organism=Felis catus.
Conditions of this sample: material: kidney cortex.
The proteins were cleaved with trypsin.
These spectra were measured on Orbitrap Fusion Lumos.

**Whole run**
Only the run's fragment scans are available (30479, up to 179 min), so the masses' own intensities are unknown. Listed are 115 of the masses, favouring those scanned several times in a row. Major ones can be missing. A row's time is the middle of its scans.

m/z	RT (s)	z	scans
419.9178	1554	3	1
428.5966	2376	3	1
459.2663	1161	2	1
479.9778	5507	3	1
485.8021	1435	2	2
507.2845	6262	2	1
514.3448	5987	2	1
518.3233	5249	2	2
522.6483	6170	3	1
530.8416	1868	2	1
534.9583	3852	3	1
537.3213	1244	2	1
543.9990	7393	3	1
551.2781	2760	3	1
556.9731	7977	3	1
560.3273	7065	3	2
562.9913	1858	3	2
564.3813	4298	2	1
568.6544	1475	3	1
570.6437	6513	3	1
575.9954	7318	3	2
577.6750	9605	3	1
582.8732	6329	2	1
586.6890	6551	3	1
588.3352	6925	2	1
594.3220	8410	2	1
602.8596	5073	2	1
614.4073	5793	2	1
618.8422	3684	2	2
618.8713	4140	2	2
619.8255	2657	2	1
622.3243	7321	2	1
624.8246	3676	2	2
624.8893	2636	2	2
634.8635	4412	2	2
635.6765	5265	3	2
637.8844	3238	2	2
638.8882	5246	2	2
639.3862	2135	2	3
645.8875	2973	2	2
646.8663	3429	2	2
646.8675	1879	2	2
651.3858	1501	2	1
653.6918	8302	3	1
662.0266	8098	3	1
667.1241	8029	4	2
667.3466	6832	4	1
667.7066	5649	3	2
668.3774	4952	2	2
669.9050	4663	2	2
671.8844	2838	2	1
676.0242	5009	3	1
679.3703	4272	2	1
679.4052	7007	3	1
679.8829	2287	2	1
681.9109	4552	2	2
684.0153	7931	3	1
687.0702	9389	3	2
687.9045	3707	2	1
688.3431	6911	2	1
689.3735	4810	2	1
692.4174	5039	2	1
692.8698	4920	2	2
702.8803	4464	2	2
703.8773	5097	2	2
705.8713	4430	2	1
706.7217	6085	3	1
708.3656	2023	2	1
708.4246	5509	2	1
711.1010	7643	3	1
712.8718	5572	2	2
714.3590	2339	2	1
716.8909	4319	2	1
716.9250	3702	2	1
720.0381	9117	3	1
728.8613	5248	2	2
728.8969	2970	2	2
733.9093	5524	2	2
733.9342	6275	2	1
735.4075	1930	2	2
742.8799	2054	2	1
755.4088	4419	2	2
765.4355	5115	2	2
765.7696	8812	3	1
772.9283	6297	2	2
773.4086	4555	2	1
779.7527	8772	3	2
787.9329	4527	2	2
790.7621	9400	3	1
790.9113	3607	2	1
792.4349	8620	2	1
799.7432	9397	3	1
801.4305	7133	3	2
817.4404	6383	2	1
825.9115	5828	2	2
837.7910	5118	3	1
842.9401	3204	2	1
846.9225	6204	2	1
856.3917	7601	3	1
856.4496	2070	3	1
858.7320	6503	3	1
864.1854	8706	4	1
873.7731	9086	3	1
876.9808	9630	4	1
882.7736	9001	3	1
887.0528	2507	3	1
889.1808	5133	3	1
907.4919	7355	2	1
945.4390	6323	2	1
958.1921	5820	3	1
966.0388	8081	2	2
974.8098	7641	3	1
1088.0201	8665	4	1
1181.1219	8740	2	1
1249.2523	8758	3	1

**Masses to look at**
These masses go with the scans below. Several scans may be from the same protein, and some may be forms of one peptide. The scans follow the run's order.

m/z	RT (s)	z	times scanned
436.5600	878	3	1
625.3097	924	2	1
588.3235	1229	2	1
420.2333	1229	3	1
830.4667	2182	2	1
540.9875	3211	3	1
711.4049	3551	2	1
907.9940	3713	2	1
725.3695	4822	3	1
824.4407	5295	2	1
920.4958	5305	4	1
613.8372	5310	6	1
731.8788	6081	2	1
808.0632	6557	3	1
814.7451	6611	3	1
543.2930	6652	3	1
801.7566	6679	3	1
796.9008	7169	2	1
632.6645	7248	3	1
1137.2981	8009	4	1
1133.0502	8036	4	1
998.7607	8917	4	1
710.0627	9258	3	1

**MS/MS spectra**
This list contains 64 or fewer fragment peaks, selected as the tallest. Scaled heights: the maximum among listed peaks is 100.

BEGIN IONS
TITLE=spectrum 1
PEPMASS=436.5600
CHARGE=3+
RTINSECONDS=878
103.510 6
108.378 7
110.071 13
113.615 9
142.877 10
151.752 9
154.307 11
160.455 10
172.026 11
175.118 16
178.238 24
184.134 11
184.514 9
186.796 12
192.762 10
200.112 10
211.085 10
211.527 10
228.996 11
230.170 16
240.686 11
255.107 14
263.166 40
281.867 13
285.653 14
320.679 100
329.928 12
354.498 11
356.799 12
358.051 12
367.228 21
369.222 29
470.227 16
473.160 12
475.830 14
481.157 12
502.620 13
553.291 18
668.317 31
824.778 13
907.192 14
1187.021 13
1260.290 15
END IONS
Sequence: [TMT6plex]-HADDDRPPR, high, 99%
From: Eukaryotic translation initiation factor 3 subunit A (EIF3A, A0ABI7WQT7)
Assignments: 110.071 is imm. H, 175.118 is y1, 230.170 is cleaved tag, 263.166 is y4++, 320.679 is y5++, 367.228 is b1, 369.222 is y3, 470.227 is b6++, 553.291 is b3, 668.317 is b4

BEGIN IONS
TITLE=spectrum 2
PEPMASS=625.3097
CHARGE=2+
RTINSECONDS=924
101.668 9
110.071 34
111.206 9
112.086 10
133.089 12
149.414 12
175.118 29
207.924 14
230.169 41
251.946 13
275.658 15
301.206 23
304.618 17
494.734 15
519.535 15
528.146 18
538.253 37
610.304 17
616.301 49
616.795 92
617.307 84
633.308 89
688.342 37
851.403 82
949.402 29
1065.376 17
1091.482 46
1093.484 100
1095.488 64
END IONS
Sequence: [TMT6plex]-ASNDAYHSR, high, 99%
From: Cystatin C (CST3, D5MTH1)
Assignments: 110.071 is imm. H, 112.086 is imm. R-NH3, 175.118 is y1, 230.169 is cleaved tag, 301.206 is b1, 494.734 is b7++, 538.253 is b8++, 616.301 is precursor-H2O++, 616.795 is precursor-NH3++, 617.307 is b4, 633.308 is y5, 688.342 is b5, 851.403 is b6, 949.402 is y8

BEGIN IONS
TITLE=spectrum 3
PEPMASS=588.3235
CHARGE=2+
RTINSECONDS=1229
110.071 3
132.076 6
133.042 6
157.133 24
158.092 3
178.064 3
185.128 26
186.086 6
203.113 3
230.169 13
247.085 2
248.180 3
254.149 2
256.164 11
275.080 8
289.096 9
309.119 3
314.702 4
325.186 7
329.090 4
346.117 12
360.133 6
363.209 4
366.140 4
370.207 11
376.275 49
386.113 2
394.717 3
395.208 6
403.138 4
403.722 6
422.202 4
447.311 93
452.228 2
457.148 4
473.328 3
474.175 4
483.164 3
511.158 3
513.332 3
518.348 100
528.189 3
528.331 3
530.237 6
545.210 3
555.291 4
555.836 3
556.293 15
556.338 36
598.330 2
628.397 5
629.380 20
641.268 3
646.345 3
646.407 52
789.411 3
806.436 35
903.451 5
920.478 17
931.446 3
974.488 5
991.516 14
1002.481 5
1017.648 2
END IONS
Sequence: ALANC[Carbamidomethyl]QAAK[TMT6plex], high, 99%
From: Fructose-bisphosphate aldolase (ALDOB, A0ABI7WN22)
Assignments: 133.042 is imm. C(cam), 157.133 is a2, 158.092 is int. AN-CO, 185.128 is b2, 186.086 is int. AN, 230.169 is cleaved tag, 247.085 is int. NC[Carbamidomethyl]-CO, 256.164 is b3, 275.080 is int. NC[Carbamidomethyl], 289.096 is int. C[Carbamidomethyl]Q, 346.117 is int. ANC[Carbamidomethyl], 360.133 is int. C[Carbamidomethyl]QA, 370.207 is b4, 376.275 is y1, 395.208 is y5-NH3++, 403.138 is int. NC[Carbamidomethyl]Q, 403.722 is y5++, 447.311 is y2, 452.228 is y6-NH3++, 474.175 is int. ANC[Carbamidomethyl]Q, 518.348 is y3, 530.237 is b5, 628.397 is y4-H2O, 629.380 is y4-NH3, 641.268 is b6-NH3, 646.407 is y4, 789.411 is y5-NH3, 806.436 is y5, 903.451 is y6-NH3, 920.478 is y6, 974.488 is y7-NH3, 991.516 is y7

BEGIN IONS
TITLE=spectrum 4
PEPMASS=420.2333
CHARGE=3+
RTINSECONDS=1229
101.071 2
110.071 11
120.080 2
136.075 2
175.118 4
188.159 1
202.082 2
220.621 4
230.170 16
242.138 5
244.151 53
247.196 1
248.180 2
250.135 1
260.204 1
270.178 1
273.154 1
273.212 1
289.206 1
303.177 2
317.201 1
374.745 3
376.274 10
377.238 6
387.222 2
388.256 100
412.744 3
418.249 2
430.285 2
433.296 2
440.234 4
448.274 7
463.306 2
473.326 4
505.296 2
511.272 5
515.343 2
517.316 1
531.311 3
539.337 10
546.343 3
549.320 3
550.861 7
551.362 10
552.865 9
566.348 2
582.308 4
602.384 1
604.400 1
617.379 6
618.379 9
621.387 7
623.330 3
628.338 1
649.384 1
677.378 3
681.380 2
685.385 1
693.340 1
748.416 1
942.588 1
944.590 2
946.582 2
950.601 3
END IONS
Sequence: [TMT6plex]-FATQAAHQR, high, 99%
From: C2 domain-containing protein (CPNE1, A0ABI7ZVQ2)
Assignments: 101.071 is imm. Q, 110.071 is imm. H, 120.080 is imm. F, 175.118 is y1, 220.621 is y3++, 230.170 is cleaved tag, 303.177 is y2, 377.238 is b1, 440.234 is y3, 448.274 is b2, 511.272 is y4, 531.311 is b3-H2O, 549.320 is b3, 582.308 is y5, 649.384 is a4, 677.378 is b4, 693.340 is y6-NH3, 748.416 is b5

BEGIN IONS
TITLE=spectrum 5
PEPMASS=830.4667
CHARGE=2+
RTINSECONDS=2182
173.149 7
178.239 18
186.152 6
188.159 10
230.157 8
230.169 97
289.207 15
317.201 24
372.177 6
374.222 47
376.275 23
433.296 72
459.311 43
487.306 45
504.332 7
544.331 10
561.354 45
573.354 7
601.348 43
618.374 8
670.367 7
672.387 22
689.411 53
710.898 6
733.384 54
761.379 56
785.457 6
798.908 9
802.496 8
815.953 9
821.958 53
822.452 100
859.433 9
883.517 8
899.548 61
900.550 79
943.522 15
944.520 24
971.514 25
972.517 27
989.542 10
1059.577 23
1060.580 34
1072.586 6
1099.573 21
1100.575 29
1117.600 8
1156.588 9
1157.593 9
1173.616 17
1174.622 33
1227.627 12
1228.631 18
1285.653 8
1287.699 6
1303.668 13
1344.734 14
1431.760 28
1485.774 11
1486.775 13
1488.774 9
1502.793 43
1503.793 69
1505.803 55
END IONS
Sequence: [TMT6plex]-SGINC[Carbamidomethyl]PIQQGK[TMT6plex], high, 99%
From: NPC intracellular cholesterol transporter 2 (NPC2, M3X1L5)
Assignments: 230.169 is cleaved tag, 289.207 is a1, 317.201 is b1, 374.222 is b2, 376.275 is y1, 433.296 is y2, 459.311 is a3, 487.306 is b3, 544.331 is y3-NH3, 561.354 is y3, 573.354 is a4, 601.348 is b4, 672.387 is y4-NH3, 689.411 is y4, 733.384 is a5, 761.379 is b5, 802.496 is y5, 899.548 is y6, 943.522 is a7, 971.514 is b7, 972.517 is b7 M+1, 1059.577 is y7, 1099.573 is b8, 1156.588 is y8-NH3, 1157.593 is y8-NH3 M+1, 1173.616 is y8, 1227.627 is b9, 1228.631 is b9 M+1

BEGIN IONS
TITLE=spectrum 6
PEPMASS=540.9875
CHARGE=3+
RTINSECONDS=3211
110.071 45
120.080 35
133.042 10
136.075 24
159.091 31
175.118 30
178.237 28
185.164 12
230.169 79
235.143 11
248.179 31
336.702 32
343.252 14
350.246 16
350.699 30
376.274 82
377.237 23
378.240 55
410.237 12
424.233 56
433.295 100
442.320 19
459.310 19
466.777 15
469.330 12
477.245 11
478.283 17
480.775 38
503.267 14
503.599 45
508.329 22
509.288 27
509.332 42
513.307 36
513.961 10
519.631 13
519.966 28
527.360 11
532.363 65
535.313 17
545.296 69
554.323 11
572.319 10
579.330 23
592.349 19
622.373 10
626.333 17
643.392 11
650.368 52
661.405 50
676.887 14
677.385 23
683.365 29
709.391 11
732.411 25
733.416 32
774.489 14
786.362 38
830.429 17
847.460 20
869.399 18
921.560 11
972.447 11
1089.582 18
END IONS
Sequence: [TMT6plex]-RANEFLEVGK[TMT6plex], high, 99%
From: Eukaryotic translation initiation factor 3 subunit A (EIF3A, A0ABI7WQT7)
Assignments: 120.080 is imm. F, 230.169 is cleaved tag, 350.699 is b4++, 376.274 is y1, 424.233 is b5++, 433.295 is y2, 480.775 is b6++, 532.363 is y3, 535.313 is precursor-NH3+++, 545.296 is b7++, 554.323 is b3-NH3, 643.392 is y4-H2O, 661.405 is y4, 683.365 is b4-NH3, 774.489 is y5, 830.429 is b5-NH3, 847.460 is b5, 921.560 is y6, 1089.582 is b7

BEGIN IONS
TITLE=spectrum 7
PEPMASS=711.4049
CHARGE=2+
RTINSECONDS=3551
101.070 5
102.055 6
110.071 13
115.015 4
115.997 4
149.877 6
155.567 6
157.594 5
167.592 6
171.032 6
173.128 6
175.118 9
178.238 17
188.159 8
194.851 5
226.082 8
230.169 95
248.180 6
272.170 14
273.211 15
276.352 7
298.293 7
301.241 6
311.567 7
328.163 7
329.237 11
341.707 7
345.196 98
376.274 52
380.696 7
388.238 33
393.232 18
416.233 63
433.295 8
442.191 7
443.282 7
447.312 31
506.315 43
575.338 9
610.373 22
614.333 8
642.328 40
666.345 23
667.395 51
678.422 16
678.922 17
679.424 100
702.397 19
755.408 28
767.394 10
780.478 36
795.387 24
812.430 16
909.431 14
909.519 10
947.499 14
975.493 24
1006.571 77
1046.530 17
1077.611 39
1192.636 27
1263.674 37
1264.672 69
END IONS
Sequence: [TMT6plex]-DAPELGYAK[TMT6plex], high, 99%
From: NPL4 homolog, ubiquitin recognition factor (NPLOC4, A0ABI7ZIV0)
Assignments: 102.055 is imm. E, 230.169 is cleaved tag, 345.196 is b1, 376.274 is y1, 388.238 is a2, 416.233 is b2, 447.312 is y2, 610.373 is y3, 614.333 is a4, 642.328 is b4, 667.395 is y4, 702.397 is precursor-H2O++, 755.408 is b5, 780.478 is y5, 812.430 is b6, 909.519 is y6, 947.499 is a7, 975.493 is b7, 1006.571 is y7, 1046.530 is b8, 1077.611 is y8

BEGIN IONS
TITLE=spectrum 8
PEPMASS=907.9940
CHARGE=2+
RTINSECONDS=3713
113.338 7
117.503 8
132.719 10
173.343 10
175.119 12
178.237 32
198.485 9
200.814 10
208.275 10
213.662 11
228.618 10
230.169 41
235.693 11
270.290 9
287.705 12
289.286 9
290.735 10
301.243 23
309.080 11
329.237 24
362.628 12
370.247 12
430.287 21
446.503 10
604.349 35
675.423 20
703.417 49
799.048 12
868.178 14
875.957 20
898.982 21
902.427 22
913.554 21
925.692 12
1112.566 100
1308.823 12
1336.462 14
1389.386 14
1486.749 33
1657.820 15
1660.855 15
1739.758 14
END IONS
Sequence: [TMT6plex]-VTSSVPLPSGGTSSPGR, fairly high, 90%
From: Sorting nexin-17 (SNX17, A0ABI7X699)
Assignments: 175.119 is y1, 230.169 is cleaved tag, 301.243 is a1, 329.237 is b1, 430.287 is b2, 604.349 is b4, 675.423 is a5, 703.417 is b5, 898.982 is precursor-H2O++, 902.427 is y10, 913.554 is b7, 1112.566 is y12, 1486.749 is y16

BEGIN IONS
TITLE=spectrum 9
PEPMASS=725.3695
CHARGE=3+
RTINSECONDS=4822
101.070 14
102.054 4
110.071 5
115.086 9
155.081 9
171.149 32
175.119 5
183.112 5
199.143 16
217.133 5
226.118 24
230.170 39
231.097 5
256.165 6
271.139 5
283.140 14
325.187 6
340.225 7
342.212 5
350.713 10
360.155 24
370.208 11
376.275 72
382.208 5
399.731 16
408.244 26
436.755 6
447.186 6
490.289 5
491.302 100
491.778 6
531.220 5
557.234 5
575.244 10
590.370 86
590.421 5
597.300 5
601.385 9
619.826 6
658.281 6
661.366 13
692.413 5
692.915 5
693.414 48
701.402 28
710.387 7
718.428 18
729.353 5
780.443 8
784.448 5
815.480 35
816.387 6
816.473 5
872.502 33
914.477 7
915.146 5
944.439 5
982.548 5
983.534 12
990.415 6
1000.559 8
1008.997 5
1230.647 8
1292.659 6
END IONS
Sequence: VVGNPFDSQTEQGPQVDK[TMT6plex], high, 99%
From: Aldehyde dehydrogenase domain-containing protein (ALDH2, A0ABI8ADG5)
Assignments: 101.070 is imm. Q, 102.054 is imm. E, 155.081 is int. GP, 171.149 is a2, 199.143 is b2, 226.118 is int. PQ, 230.170 is cleaved tag, 231.097 is int. TE, 256.165 is b3, 271.139 is int. VGN, 283.140 is int. QGP, 325.187 is int. PQV, 342.212 is a4, 350.713 is y4-H2O++, 360.155 is int. PFD, 370.208 is b4, 376.275 is y1, 382.208 is int. GPQV, 399.731 is y5-NH3++, 408.244 is y5++, 436.755 is y6++, 447.186 is int. PFDS, 491.302 is y2, 491.778 is y7-H2O++, 575.244 is int. PFDSQ, 590.370 is y3, 597.300 is b6-NH3, 701.402 is y4-NH3, 718.428 is y4, 729.353 is b7, 815.480 is y5, 816.387 is b8, 872.502 is y6, 944.439 is b9, 982.548 is y7-H2O, 983.534 is y7-NH3, 1000.559 is y7, 1230.647 is y9

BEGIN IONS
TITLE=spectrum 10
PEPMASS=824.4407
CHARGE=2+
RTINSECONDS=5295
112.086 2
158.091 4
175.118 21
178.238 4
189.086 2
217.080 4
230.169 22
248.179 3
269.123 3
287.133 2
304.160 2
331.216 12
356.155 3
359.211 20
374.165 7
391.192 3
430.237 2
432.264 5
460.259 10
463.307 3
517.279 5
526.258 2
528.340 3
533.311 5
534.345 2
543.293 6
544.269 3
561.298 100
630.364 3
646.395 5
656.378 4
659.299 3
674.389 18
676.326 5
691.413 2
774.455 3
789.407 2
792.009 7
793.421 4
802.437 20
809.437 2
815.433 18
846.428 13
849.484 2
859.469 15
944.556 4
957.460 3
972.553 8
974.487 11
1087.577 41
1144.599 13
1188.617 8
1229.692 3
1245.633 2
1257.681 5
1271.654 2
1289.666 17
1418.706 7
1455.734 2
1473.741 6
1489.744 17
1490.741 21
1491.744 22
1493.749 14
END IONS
Sequence: [TMT6plex]-ETTIQGLDGLSER, high, 99%
From: Fructose-bisphosphate aldolase (ALDOB, A0ABI7WN22)
Assignments: 112.086 is imm. R-NH3, 158.091 is y1-NH3, 175.118 is y1, 189.086 is int. SE-CO, 217.080 is int. SE, 230.169 is cleaved tag, 287.133 is y2-NH3, 304.160 is y2, 331.216 is a1, 359.211 is b1, 374.165 is y3-NH3, 391.192 is y3, 432.264 is a2, 460.259 is b2, 533.311 is a3, 543.293 is b3-H2O, 544.269 is y5-NH3, 646.395 is a4, 656.378 is b4-H2O, 659.299 is y6-NH3, 674.389 is b4, 676.326 is y6, 789.407 is y7, 815.433 is precursor-H2O++, 846.428 is y8, 859.469 is b6, 944.556 is a7, 957.460 is y9-NH3, 972.553 is b7, 974.487 is y9, 1087.577 is b8, 1144.599 is b9, 1188.617 is y11, 1229.692 is a10, 1257.681 is b10, 1271.654 is y12-H2O, 1289.666 is y12, 1455.734 is b12-H2O

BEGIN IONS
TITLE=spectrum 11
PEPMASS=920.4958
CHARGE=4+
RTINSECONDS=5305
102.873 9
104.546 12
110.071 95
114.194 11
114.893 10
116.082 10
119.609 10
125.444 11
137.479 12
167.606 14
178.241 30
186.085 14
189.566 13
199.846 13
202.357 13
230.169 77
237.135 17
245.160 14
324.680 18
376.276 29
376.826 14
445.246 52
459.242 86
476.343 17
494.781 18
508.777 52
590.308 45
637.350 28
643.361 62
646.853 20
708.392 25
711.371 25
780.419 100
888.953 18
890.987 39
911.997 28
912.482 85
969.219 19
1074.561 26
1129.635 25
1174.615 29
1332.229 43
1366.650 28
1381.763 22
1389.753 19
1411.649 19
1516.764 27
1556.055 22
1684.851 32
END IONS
Sequence: [TMT6plex]-ALNDHHVYLEGTLLK[TMT6plex]PN[Deamidated]MVTAGHAC[Carbamidomethyl]TK[TMT6plex], medium, 75%
From: Fructose-bisphosphate aldolase (ALDOB, A0ABI7WN22), if the peptide is right
Assignments: 110.071 is imm. H, 230.169 is cleaved tag, 237.135 is int. HV, 376.276 is y1, 459.242 is b6++, 508.777 is b7++, 590.308 is b8++, 637.350 is y3, 643.361 is b4, 646.853 is b9++, 708.392 is y4, 711.371 is b10++, 780.419 is b5, 1074.561 is y8, 1129.635 is y17++, 1332.229 is y20++, 1381.763 is y21++, 1516.764 is y12

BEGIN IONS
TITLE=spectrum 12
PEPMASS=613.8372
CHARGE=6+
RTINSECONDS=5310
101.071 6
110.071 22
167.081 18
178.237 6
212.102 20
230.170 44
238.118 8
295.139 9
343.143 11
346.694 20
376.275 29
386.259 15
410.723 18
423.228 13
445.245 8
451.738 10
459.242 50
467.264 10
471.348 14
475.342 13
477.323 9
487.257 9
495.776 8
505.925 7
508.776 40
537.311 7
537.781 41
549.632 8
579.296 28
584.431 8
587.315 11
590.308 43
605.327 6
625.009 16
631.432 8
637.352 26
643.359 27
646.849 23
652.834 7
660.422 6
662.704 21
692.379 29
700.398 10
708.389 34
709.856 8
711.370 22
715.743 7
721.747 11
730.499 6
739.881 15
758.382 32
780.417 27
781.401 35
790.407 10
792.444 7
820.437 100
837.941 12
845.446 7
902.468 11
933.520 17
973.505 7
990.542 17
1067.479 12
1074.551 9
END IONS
Sequence: [TMT6plex]-ALNDHHVYLEGTLLK[TMT6plex]PNMVTAGHAC[Carbamidomethyl]TK[TMT6plex], high, 99%
From: Fructose-bisphosphate aldolase (ALDOB, A0ABI7WN22)
Assignments: 110.071 is imm. H, 212.102 is int. PN, 230.170 is cleaved tag, 343.143 is int. PNM, 376.275 is y1, 423.228 is y5++, 451.738 is y6++, 459.242 is b6++, 471.348 is int. LK[TMT6plex], 477.323 is y2, 487.257 is y7++, 505.925 is y12+++, 508.776 is b7++, 537.781 is y8++, 584.431 is int. LLK[TMT6plex], 587.315 is y9++, 590.308 is b8++, 625.009 is y13+++, 637.352 is y3, 643.359 is b4, 646.849 is b9++, 652.834 is y10++, 662.704 is y14+++, 700.398 is y15+++, 708.389 is y4, 709.856 is y11++, 711.370 is b10++, 721.747 is b15+++, 739.881 is b11++, 758.382 is y12++, 780.417 is b5, 781.401 is b12-H2O++, 790.407 is b12++, 837.941 is b13-H2O++, 845.446 is y5, 902.468 is y6, 973.505 is y7, 1074.551 is y8

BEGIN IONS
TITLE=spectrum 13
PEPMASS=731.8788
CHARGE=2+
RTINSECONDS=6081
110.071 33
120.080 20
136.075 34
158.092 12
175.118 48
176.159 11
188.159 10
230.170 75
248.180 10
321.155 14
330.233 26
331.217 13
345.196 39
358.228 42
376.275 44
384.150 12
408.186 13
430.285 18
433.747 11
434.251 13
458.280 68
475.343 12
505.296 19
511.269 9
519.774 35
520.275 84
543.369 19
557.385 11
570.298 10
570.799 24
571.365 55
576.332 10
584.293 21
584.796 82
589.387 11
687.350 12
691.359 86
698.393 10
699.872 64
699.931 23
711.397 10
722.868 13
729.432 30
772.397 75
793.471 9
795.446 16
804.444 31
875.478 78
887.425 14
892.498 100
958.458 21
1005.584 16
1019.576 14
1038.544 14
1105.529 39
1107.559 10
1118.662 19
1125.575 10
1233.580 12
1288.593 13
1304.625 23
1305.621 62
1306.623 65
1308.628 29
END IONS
Sequence: [TMT6plex]-QFADIAYSYR, high, 99%
From: phenylalanine 4-monooxygenase (PAH, A0ABI7Y1B0)
Assignments: 120.080 is imm. F, 136.075 is imm. Y, 158.092 is y1-NH3, 175.118 is y1, 230.170 is cleaved tag, 321.155 is y2-NH3, 330.233 is a1, 358.228 is b1, 408.186 is y3-NH3, 505.296 is b2, 576.332 is b3, 691.359 is b4, 722.868 is precursor-H2O++, 772.397 is y6, 804.444 is b5, 875.478 is b6, 887.425 is y7, 958.458 is y8, 1038.544 is b7, 1105.529 is y9, 1107.559 is b8-H2O, 1125.575 is b8

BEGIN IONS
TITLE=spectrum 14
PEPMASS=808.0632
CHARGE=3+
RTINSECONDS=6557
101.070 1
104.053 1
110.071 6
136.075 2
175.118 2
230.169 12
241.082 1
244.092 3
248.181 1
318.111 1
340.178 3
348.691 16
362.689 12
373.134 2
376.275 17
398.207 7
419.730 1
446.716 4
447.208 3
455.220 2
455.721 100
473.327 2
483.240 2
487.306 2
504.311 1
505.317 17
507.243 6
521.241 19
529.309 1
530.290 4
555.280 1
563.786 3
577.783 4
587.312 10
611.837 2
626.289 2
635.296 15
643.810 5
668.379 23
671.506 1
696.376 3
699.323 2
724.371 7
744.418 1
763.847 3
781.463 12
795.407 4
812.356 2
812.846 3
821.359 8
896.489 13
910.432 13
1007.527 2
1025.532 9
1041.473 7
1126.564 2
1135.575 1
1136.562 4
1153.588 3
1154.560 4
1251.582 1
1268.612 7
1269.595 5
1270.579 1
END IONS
Sequence: [TMT6plex]-WNGHADMIDQEDLYEK[TMT6plex], high, 99%
From: Prenylcysteine oxidase 1 (PCYOX1, A0ABI7X930)
Assignments: 101.070 is imm. Q, 104.053 is imm. M, 110.071 is imm. H, 136.075 is imm. Y, 230.169 is cleaved tag, 244.092 is int. DQ, 318.111 is int. ADM, 362.689 is b4++, 373.134 is int. DQE, 376.275 is y1, 398.207 is b5++, 446.716 is b6-H2O++, 447.208 is b6-NH3++, 455.721 is b6++, 487.306 is y2-H2O, 505.317 is y2, 521.241 is b7++, 530.290 is b2, 577.783 is b8++, 587.312 is b3, 626.289 is b9-H2O++, 635.296 is b9++, 668.379 is y3, 696.376 is a4, 699.323 is b10++, 724.371 is b4, 763.847 is b11++, 781.463 is y4, 795.407 is b5, 812.356 is b12-H2O++, 812.846 is b12-NH3++, 821.359 is b12++, 896.489 is y5, 910.432 is b6, 1007.527 is y6-H2O, 1025.532 is y6, 1041.473 is b7, 1126.564 is a8, 1135.575 is y7-H2O, 1153.588 is y7, 1154.560 is b8, 1251.582 is b9-H2O, 1268.612 is y8, 1269.595 is b9

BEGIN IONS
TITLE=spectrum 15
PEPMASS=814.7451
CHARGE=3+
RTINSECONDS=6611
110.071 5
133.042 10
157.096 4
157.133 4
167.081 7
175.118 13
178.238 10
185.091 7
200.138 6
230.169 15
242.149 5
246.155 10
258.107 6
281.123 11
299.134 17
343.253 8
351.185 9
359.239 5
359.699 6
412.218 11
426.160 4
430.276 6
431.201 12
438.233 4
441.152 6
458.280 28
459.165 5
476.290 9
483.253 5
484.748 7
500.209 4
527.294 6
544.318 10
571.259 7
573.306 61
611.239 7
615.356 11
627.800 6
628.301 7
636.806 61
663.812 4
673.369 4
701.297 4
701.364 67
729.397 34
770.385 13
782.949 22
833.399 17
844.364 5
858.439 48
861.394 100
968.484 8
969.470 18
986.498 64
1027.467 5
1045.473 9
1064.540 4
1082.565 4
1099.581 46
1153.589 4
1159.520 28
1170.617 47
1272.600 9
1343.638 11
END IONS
Sequence: [TMT6plex]-IDN[Deamidated]QC[Carbamidomethyl]PSNLAIQENANALAR, high, 99%
From: Fructose-bisphosphate aldolase (ALDOB, A0ABI7WN22)
Assignments: 133.042 is imm. C(cam), 157.096 is int. PS-CO, 167.081 is int. PS-H2O, 175.118 is y1, 185.091 is int. PS, 230.169 is cleaved tag, 242.149 is int. IQ, 246.155 is y2, 258.107 is int. QE, 281.123 is int. PSN-H2O, 299.134 is int. PSN, 343.253 is b1, 359.239 is y3, 412.218 is int. PSNL, 430.276 is y4, 458.280 is b2, 459.165 is int. C[Carbamidomethyl]PSN, 483.253 is int. PSNLA, 484.748 is y9-H2O++, 527.294 is y5-NH3, 544.318 is y5, 573.306 is b3, 615.356 is y6, 673.369 is a4, 701.364 is b4, 729.397 is y7, 833.399 is a5, 844.364 is b5-NH3, 858.439 is y8, 861.394 is b5, 968.484 is y9-H2O, 969.470 is y9-NH3, 986.498 is y9, 1027.467 is b7-H2O, 1045.473 is b7, 1099.581 is y10, 1153.589 is y11-NH3, 1159.520 is b8, 1170.617 is y11, 1272.600 is b9, 1343.638 is b10

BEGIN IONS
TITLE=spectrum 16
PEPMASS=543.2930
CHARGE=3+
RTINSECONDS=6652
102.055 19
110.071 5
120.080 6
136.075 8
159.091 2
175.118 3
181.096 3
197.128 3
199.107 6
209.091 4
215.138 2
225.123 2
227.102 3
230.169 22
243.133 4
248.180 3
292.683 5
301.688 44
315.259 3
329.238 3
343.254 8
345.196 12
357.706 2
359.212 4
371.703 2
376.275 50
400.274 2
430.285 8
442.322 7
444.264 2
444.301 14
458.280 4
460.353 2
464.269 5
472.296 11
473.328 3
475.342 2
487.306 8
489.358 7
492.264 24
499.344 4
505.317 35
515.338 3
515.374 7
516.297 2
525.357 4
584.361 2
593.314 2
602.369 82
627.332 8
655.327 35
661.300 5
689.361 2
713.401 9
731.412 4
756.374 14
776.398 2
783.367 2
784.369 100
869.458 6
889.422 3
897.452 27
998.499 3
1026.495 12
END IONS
Sequence: [TMT6plex]-DFYELEPEK[TMT6plex], high, 99%
From: Alpha-1,4 glucan phosphorylase (PYGL, A0ABI7VWS2)
Assignments: 102.055 is imm. E, 120.080 is imm. F, 136.075 is imm. Y, 199.107 is int. EP-CO, 209.091 is int. EP-H2O, 215.138 is int. EL-CO, 225.123 is int. EL-H2O, 227.102 is int. EP, 230.169 is cleaved tag, 243.133 is int. EL, 292.683 is y3-H2O++, 301.688 is y3++, 345.196 is b1, 376.275 is y1, 464.269 is a2, 487.306 is y2-H2O, 492.264 is b2, 505.317 is y2, 584.361 is y3-H2O, 602.369 is y3, 627.332 is a3, 655.327 is b3, 713.401 is y4-H2O, 731.412 is y4, 756.374 is a4, 784.369 is b4, 869.458 is a5, 897.452 is b5, 998.499 is a6, 1026.495 is b6

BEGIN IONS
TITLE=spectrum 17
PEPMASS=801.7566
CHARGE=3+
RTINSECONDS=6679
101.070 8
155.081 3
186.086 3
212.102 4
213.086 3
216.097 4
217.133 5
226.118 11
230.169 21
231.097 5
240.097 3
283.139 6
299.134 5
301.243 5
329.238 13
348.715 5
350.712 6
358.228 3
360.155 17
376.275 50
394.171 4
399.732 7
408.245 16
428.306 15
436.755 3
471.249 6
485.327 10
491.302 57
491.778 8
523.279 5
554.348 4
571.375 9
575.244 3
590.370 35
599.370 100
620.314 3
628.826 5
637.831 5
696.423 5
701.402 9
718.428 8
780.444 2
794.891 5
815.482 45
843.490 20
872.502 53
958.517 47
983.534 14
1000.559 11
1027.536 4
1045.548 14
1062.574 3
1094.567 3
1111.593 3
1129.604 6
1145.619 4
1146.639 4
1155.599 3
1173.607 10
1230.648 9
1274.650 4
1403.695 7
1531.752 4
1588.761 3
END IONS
Against scan 9, the neutral mass is about 229.16 Da heavier. Recurring here: scan 9's y3, y4, y5, y5++, y6, y6++, y7 and y9. Shifted by that mass: that scan's b2 to 428.306, b3 to 485.327, b4 to 599.370, b7 to 958.517, b8 to 1045.548.
Sequence: [TMT6plex]-VVGNPFDSQTEQGPQVDK[TMT6plex], high, 99%
From: Aldehyde dehydrogenase domain-containing protein (ALDH2, A0ABI8ADG5)
Assignments: 101.070 is imm. Q, 155.081 is int. GP, 186.086 is int. QG, 212.102 is int. NP, 213.086 is int. TE-H2O, 216.097 is int. SQ, 226.118 is int. PQ, 230.169 is cleaved tag, 231.097 is int. TE, 283.139 is int. QGP, 301.243 is a1, 329.238 is b1, 350.712 is y4-H2O++, 360.155 is int. PFD, 376.275 is y1, 399.732 is y5-NH3++, 408.245 is y5++, 428.306 is b2, 436.755 is y6++, 485.327 is b3, 491.302 is y2, 491.778 is y7-H2O++, 571.375 is a4, 575.244 is int. PFDSQ, 590.370 is y3, 599.370 is b4, 696.423 is b5, 701.402 is y4-NH3, 718.428 is y4, 815.482 is y5, 843.490 is b6, 872.502 is y6, 958.517 is b7, 983.534 is y7-NH3, 1000.559 is y7, 1027.536 is b8-H2O, 1045.548 is b8, 1111.593 is y8-H2O, 1129.604 is y8, 1145.619 is a9, 1155.599 is b9-H2O, 1173.607 is b9, 1230.648 is y9, 1274.650 is b10, 1403.695 is b11, 1531.752 is b12

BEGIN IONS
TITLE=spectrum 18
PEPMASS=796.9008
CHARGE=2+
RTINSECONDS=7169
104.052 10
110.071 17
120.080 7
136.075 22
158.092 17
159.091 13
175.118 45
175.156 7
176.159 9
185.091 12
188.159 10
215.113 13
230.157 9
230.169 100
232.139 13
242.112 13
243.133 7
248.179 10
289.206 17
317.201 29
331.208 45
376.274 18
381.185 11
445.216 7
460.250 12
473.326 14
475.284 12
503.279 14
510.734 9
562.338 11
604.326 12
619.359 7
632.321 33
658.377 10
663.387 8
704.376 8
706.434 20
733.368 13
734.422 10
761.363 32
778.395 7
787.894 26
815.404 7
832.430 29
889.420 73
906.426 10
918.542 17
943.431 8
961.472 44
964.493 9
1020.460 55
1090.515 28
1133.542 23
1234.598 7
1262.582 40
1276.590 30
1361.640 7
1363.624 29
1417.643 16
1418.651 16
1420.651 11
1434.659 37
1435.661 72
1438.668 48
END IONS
Sequence: [TMT6plex]-SWEEQMLEVGR, high, 99%
From: Transcription factor A, mitochondrial (TFAM, A0ABI7ZCS7)
Assignments: 104.052 is imm. M, 158.092 is y1-NH3, 159.091 is imm. W, 175.118 is y1, 215.113 is y2-NH3, 230.169 is cleaved tag, 232.139 is y2, 243.133 is int. LE, 289.206 is a1, 317.201 is b1, 331.208 is y3, 460.250 is y4, 475.284 is a2, 503.279 is b2, 604.326 is a3, 632.321 is b3, 704.376 is y6, 733.368 is a4, 761.363 is b4, 787.894 is precursor-H2O++, 815.404 is y7-NH3, 832.430 is y7, 889.420 is b5, 961.472 is y8, 1020.460 is b6, 1090.515 is y9, 1133.542 is b7, 1234.598 is a8, 1262.582 is b8, 1276.590 is y10

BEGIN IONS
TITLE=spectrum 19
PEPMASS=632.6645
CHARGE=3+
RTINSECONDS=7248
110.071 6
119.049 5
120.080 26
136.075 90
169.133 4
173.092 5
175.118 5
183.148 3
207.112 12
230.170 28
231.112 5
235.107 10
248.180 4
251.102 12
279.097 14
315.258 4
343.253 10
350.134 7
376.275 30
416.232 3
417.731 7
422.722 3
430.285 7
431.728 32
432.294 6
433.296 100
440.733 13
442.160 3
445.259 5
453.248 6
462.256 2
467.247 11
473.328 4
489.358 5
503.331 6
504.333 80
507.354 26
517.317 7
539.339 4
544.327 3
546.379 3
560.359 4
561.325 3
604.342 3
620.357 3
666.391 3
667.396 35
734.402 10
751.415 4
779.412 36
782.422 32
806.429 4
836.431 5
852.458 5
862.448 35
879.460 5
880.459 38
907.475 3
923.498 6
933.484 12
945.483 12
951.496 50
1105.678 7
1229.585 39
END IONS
Sequence: [TMT6plex]-LSSDFTAYDYAGK[TMT6plex], high, 99%
From: BTB domain-containing protein (COX7A2L, A0ABI7Z372)
Assignments: 120.080 is imm. F, 136.075 is imm. Y, 173.092 is int. TA, 207.112 is int. AY-CO, 230.170 is cleaved tag, 235.107 is int. AY, 251.102 is int. YD-CO, 279.097 is int. YD, 315.258 is a1, 343.253 is b1, 350.134 is int. SDF, 376.275 is y1, 430.285 is b2, 433.296 is y2, 442.160 is int. YDY, 504.333 is y3, 517.317 is b3, 667.396 is y4, 751.415 is a5, 779.412 is b5, 782.422 is y5, 852.458 is a6, 862.448 is b6-H2O, 880.459 is b6, 923.498 is a7, 933.484 is b7-H2O, 945.483 is y6, 951.496 is b7, 1229.585 is b9

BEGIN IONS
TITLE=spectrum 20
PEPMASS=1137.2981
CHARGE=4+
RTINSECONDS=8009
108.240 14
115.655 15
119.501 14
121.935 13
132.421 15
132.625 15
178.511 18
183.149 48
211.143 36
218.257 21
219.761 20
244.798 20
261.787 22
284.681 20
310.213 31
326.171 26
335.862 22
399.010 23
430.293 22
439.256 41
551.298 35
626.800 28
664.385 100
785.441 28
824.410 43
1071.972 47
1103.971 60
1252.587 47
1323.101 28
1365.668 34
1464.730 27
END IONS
Sequence: [TMT6plex]-YASIC[Carbamidomethyl]QQN[Deamidated]GLVPIVEPEVLPDGDHDM[Oxidation]EHC[Carbamidomethyl]QYVTEK[TMT6plex], low, 55%
From: Fructose-bisphosphate aldolase (ALDOB, A0ABI7WN22), if the peptide is right
Assignments: 310.213 is int. LVP, 326.171 is int. VEP, 439.256 is int. PIVE, 551.298 is b3, 664.385 is b4, 824.410 is b5, 1252.587 is b9, 1365.668 is b10, 1464.730 is b11

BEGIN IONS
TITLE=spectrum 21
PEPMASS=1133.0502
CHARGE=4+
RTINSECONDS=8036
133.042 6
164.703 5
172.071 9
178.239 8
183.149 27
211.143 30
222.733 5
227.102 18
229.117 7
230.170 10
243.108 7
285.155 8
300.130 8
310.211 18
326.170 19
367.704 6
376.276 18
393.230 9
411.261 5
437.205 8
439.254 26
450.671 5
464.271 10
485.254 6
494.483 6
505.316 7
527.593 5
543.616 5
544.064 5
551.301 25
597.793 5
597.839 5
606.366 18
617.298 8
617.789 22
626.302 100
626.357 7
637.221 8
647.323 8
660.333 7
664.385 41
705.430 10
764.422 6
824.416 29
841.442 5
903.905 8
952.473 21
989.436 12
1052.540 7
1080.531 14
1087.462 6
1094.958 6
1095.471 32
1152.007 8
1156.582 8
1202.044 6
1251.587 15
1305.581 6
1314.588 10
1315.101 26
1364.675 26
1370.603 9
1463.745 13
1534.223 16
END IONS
Sequence: [TMT6plex]-YASIC[Carbamidomethyl]QQNGLVPIVEPEVLPDGDHDMEHC[Carbamidomethyl]QYVTEK[TMT6plex], high, 99%
From: Fructose-bisphosphate aldolase (ALDOB, A0ABI7WN22)
Assignments: 133.042 is imm. C(cam), 172.071 is int. NG, 183.149 is int. PI-CO, 211.143 is int. PI, 227.102 is int. EP, 229.117 is int. VE, 230.170 is cleaved tag, 243.108 is int. QN, 285.155 is int. NGL, 300.130 is int. QNG, 310.211 is int. LVP, 326.170 is int. VEP, 376.276 is y1, 393.230 is b1, 439.254 is int. PIVE, 464.271 is b2, 505.316 is y2, 551.301 is b3, 606.366 is y3, 637.221 is int. PDGDHD, 647.323 is y8++, 664.385 is b4, 705.430 is y4, 824.416 is b5, 952.473 is b6, 989.436 is y14++, 1052.540 is a7, 1080.531 is b7, 1095.471 is y16++, 1152.007 is y17++, 1156.582 is y7, 1251.587 is b9, 1305.581 is y20-H2O++, 1314.588 is y20++, 1315.101 is y20++ M+1, 1364.675 is b10, 1370.603 is y21-NH3++, 1463.745 is b11

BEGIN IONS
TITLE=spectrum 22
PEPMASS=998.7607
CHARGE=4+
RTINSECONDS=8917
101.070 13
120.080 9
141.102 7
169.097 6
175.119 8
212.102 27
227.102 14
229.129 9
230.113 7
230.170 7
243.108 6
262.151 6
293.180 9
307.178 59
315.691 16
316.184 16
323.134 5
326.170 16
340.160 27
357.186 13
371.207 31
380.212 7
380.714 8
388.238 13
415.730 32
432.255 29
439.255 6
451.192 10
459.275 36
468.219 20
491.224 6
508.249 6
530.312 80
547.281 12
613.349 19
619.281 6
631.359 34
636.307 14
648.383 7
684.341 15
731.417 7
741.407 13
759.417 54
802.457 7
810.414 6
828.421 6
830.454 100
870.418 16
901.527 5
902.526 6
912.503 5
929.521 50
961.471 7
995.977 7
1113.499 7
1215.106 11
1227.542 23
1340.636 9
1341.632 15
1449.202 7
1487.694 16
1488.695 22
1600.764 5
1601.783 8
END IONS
Sequence: [TMT6plex]-SAAATQAVPAPNQQPEVLFNQIFINNEWHDAVSR, high, 99%
From: Aldehyde dehydrogenase domain-containing protein (ALDH2, A0ABI8ADG5)
Assignments: 101.070 is imm. Q, 120.080 is imm. F, 141.102 is int. PA-CO, 169.097 is int. PA, 175.119 is y1, 212.102 is int. PN, 227.102 is int. PE, 230.113 is int. TQ, 230.170 is cleaved tag, 243.108 is int. NQ, 262.151 is y2, 326.170 is int. PEV, 340.160 is int. PNQ, 388.238 is b2, 432.255 is y4, 439.255 is int. PEVL, 459.275 is b3, 468.219 is int. PNQQ, 491.224 is y8-H2O++, 508.249 is int. PAPNQ, 530.312 is b4, 547.281 is y5, 613.349 is b5-H2O, 631.359 is b5, 636.307 is int. PAPNQQ, 684.341 is y6, 731.417 is a6, 741.407 is b6-H2O, 759.417 is b6, 802.457 is a7, 830.454 is b7, 870.418 is y7, 901.527 is a8, 912.503 is b8-NH3, 929.521 is b8, 1113.499 is y9, 1227.542 is y10, 1340.636 is y11, 1341.632 is y11 M+1, 1487.694 is y12, 1488.695 is y12 M+1

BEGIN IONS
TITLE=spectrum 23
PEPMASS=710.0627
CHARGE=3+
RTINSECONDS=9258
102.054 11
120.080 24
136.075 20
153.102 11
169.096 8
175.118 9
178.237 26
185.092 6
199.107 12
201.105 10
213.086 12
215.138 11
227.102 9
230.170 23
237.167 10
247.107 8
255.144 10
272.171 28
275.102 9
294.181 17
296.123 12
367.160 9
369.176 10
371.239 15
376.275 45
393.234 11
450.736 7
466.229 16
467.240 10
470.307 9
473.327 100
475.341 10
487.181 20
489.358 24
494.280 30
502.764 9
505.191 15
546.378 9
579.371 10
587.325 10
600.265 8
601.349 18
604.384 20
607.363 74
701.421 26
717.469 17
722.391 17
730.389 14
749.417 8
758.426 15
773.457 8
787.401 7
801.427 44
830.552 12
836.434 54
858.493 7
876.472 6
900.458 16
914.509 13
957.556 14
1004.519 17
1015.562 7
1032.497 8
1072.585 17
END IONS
Sequence: [TMT6plex]-SYLENPAFM[Oxidation]LLDLK[TMT6plex], high, 98%
From: Dihydrolipoamide acetyltransferase component of pyruvate dehydrogenase complex (DBT, A0ABI7YYP4)
Assignments: 102.054 is imm. E, 120.080 is imm. F, 136.075 is imm. Y, 230.170 is cleaved tag, 294.181 is y3-NH3++, 376.275 is y1, 489.358 is y2, 604.384 is y3, 717.469 is y4, 722.391 is b4, 830.552 is y5, 836.434 is b5, 1004.519 is b7

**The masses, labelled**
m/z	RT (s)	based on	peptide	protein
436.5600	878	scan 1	[TMT6plex]-HADDDRPPR	EIF3A
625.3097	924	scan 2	[TMT6plex]-ASNDAYHSR	CST3
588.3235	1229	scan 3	ALANC[Carbamidomethyl]QAAK[TMT6plex]	ALDOB
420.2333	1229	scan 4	[TMT6plex]-FATQAAHQR	CPNE1
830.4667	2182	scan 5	[TMT6plex]-SGINC[Carbamidomethyl]PIQQGK[TMT6plex]	NPC2
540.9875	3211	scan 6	[TMT6plex]-RANEFLEVGK[TMT6plex]	EIF3A
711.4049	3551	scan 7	[TMT6plex]-DAPELGYAK[TMT6plex]	NPLOC4
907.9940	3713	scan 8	[TMT6plex]-VTSSVPLPSGGTSSPGR	SNX17
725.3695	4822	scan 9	VVGNPFDSQTEQGPQVDK[TMT6plex]	ALDH2
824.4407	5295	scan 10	[TMT6plex]-ETTIQGLDGLSER	ALDOB
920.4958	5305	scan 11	[TMT6plex]-ALNDHHVYLEGTLLK[TMT6plex]PN[Deamidated]MVTAGHAC[Carbamidomethyl]TK[TMT6plex] (uncertain)	ALDOB, if the peptide is right
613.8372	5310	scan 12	[TMT6plex]-ALNDHHVYLEGTLLK[TMT6plex]PNMVTAGHAC[Carbamidomethyl]TK[TMT6plex]	ALDOB
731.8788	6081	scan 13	[TMT6plex]-QFADIAYSYR	PAH
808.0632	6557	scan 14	[TMT6plex]-WNGHADMIDQEDLYEK[TMT6plex]	PCYOX1
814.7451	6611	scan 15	[TMT6plex]-IDN[Deamidated]QC[Carbamidomethyl]PSNLAIQENANALAR	ALDOB
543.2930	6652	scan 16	[TMT6plex]-DFYELEPEK[TMT6plex]	PYGL
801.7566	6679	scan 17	[TMT6plex]-VVGNPFDSQTEQGPQVDK[TMT6plex]	ALDH2
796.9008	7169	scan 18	[TMT6plex]-SWEEQMLEVGR	TFAM
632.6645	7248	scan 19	[TMT6plex]-LSSDFTAYDYAGK[TMT6plex]	COX7A2L
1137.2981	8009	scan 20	[TMT6plex]-YASIC[Carbamidomethyl]QQN[Deamidated]GLVPIVEPEVLPDGDHDM[Oxidation]EHC[Carbamidomethyl]QYVTEK[TMT6plex] (uncertain)	ALDOB, if the peptide is right
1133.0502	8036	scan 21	[TMT6plex]-YASIC[Carbamidomethyl]QQNGLVPIVEPEVLPDGDHDMEHC[Carbamidomethyl]QYVTEK[TMT6plex]	ALDOB
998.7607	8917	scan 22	[TMT6plex]-SAAATQAVPAPNQQPEVLFNQIFINNEWHDAVSR	ALDH2
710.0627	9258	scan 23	[TMT6plex]-SYLENPAFM[Oxidation]LLDLK[TMT6plex]	DBT

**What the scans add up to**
- Scans 1 and 6: 2 peptides of Eukaryotic translation initiation factor 3 subunit A (EIF3A, A0ABI7WQT7). These scans cover residues 14-23 and 1011-1019 of its 1376 residues.
- Scans 3, 10, 12, 15 and 21: 5 peptides of Fructose-bisphosphate aldolase (ALDOB, A0ABI7WN22). These scans cover residues 150-162, 182-236, 244-270 and 360-368 of its 392 residues. Scans 11 and 20 may belong here too.
- Scans 9, 17 and 22: 2 peptides of Aldehyde dehydrogenase domain-containing protein (ALDH2, A0ABI8ADG5). These scans cover residues 18-51 and 347-364 of its 596 residues.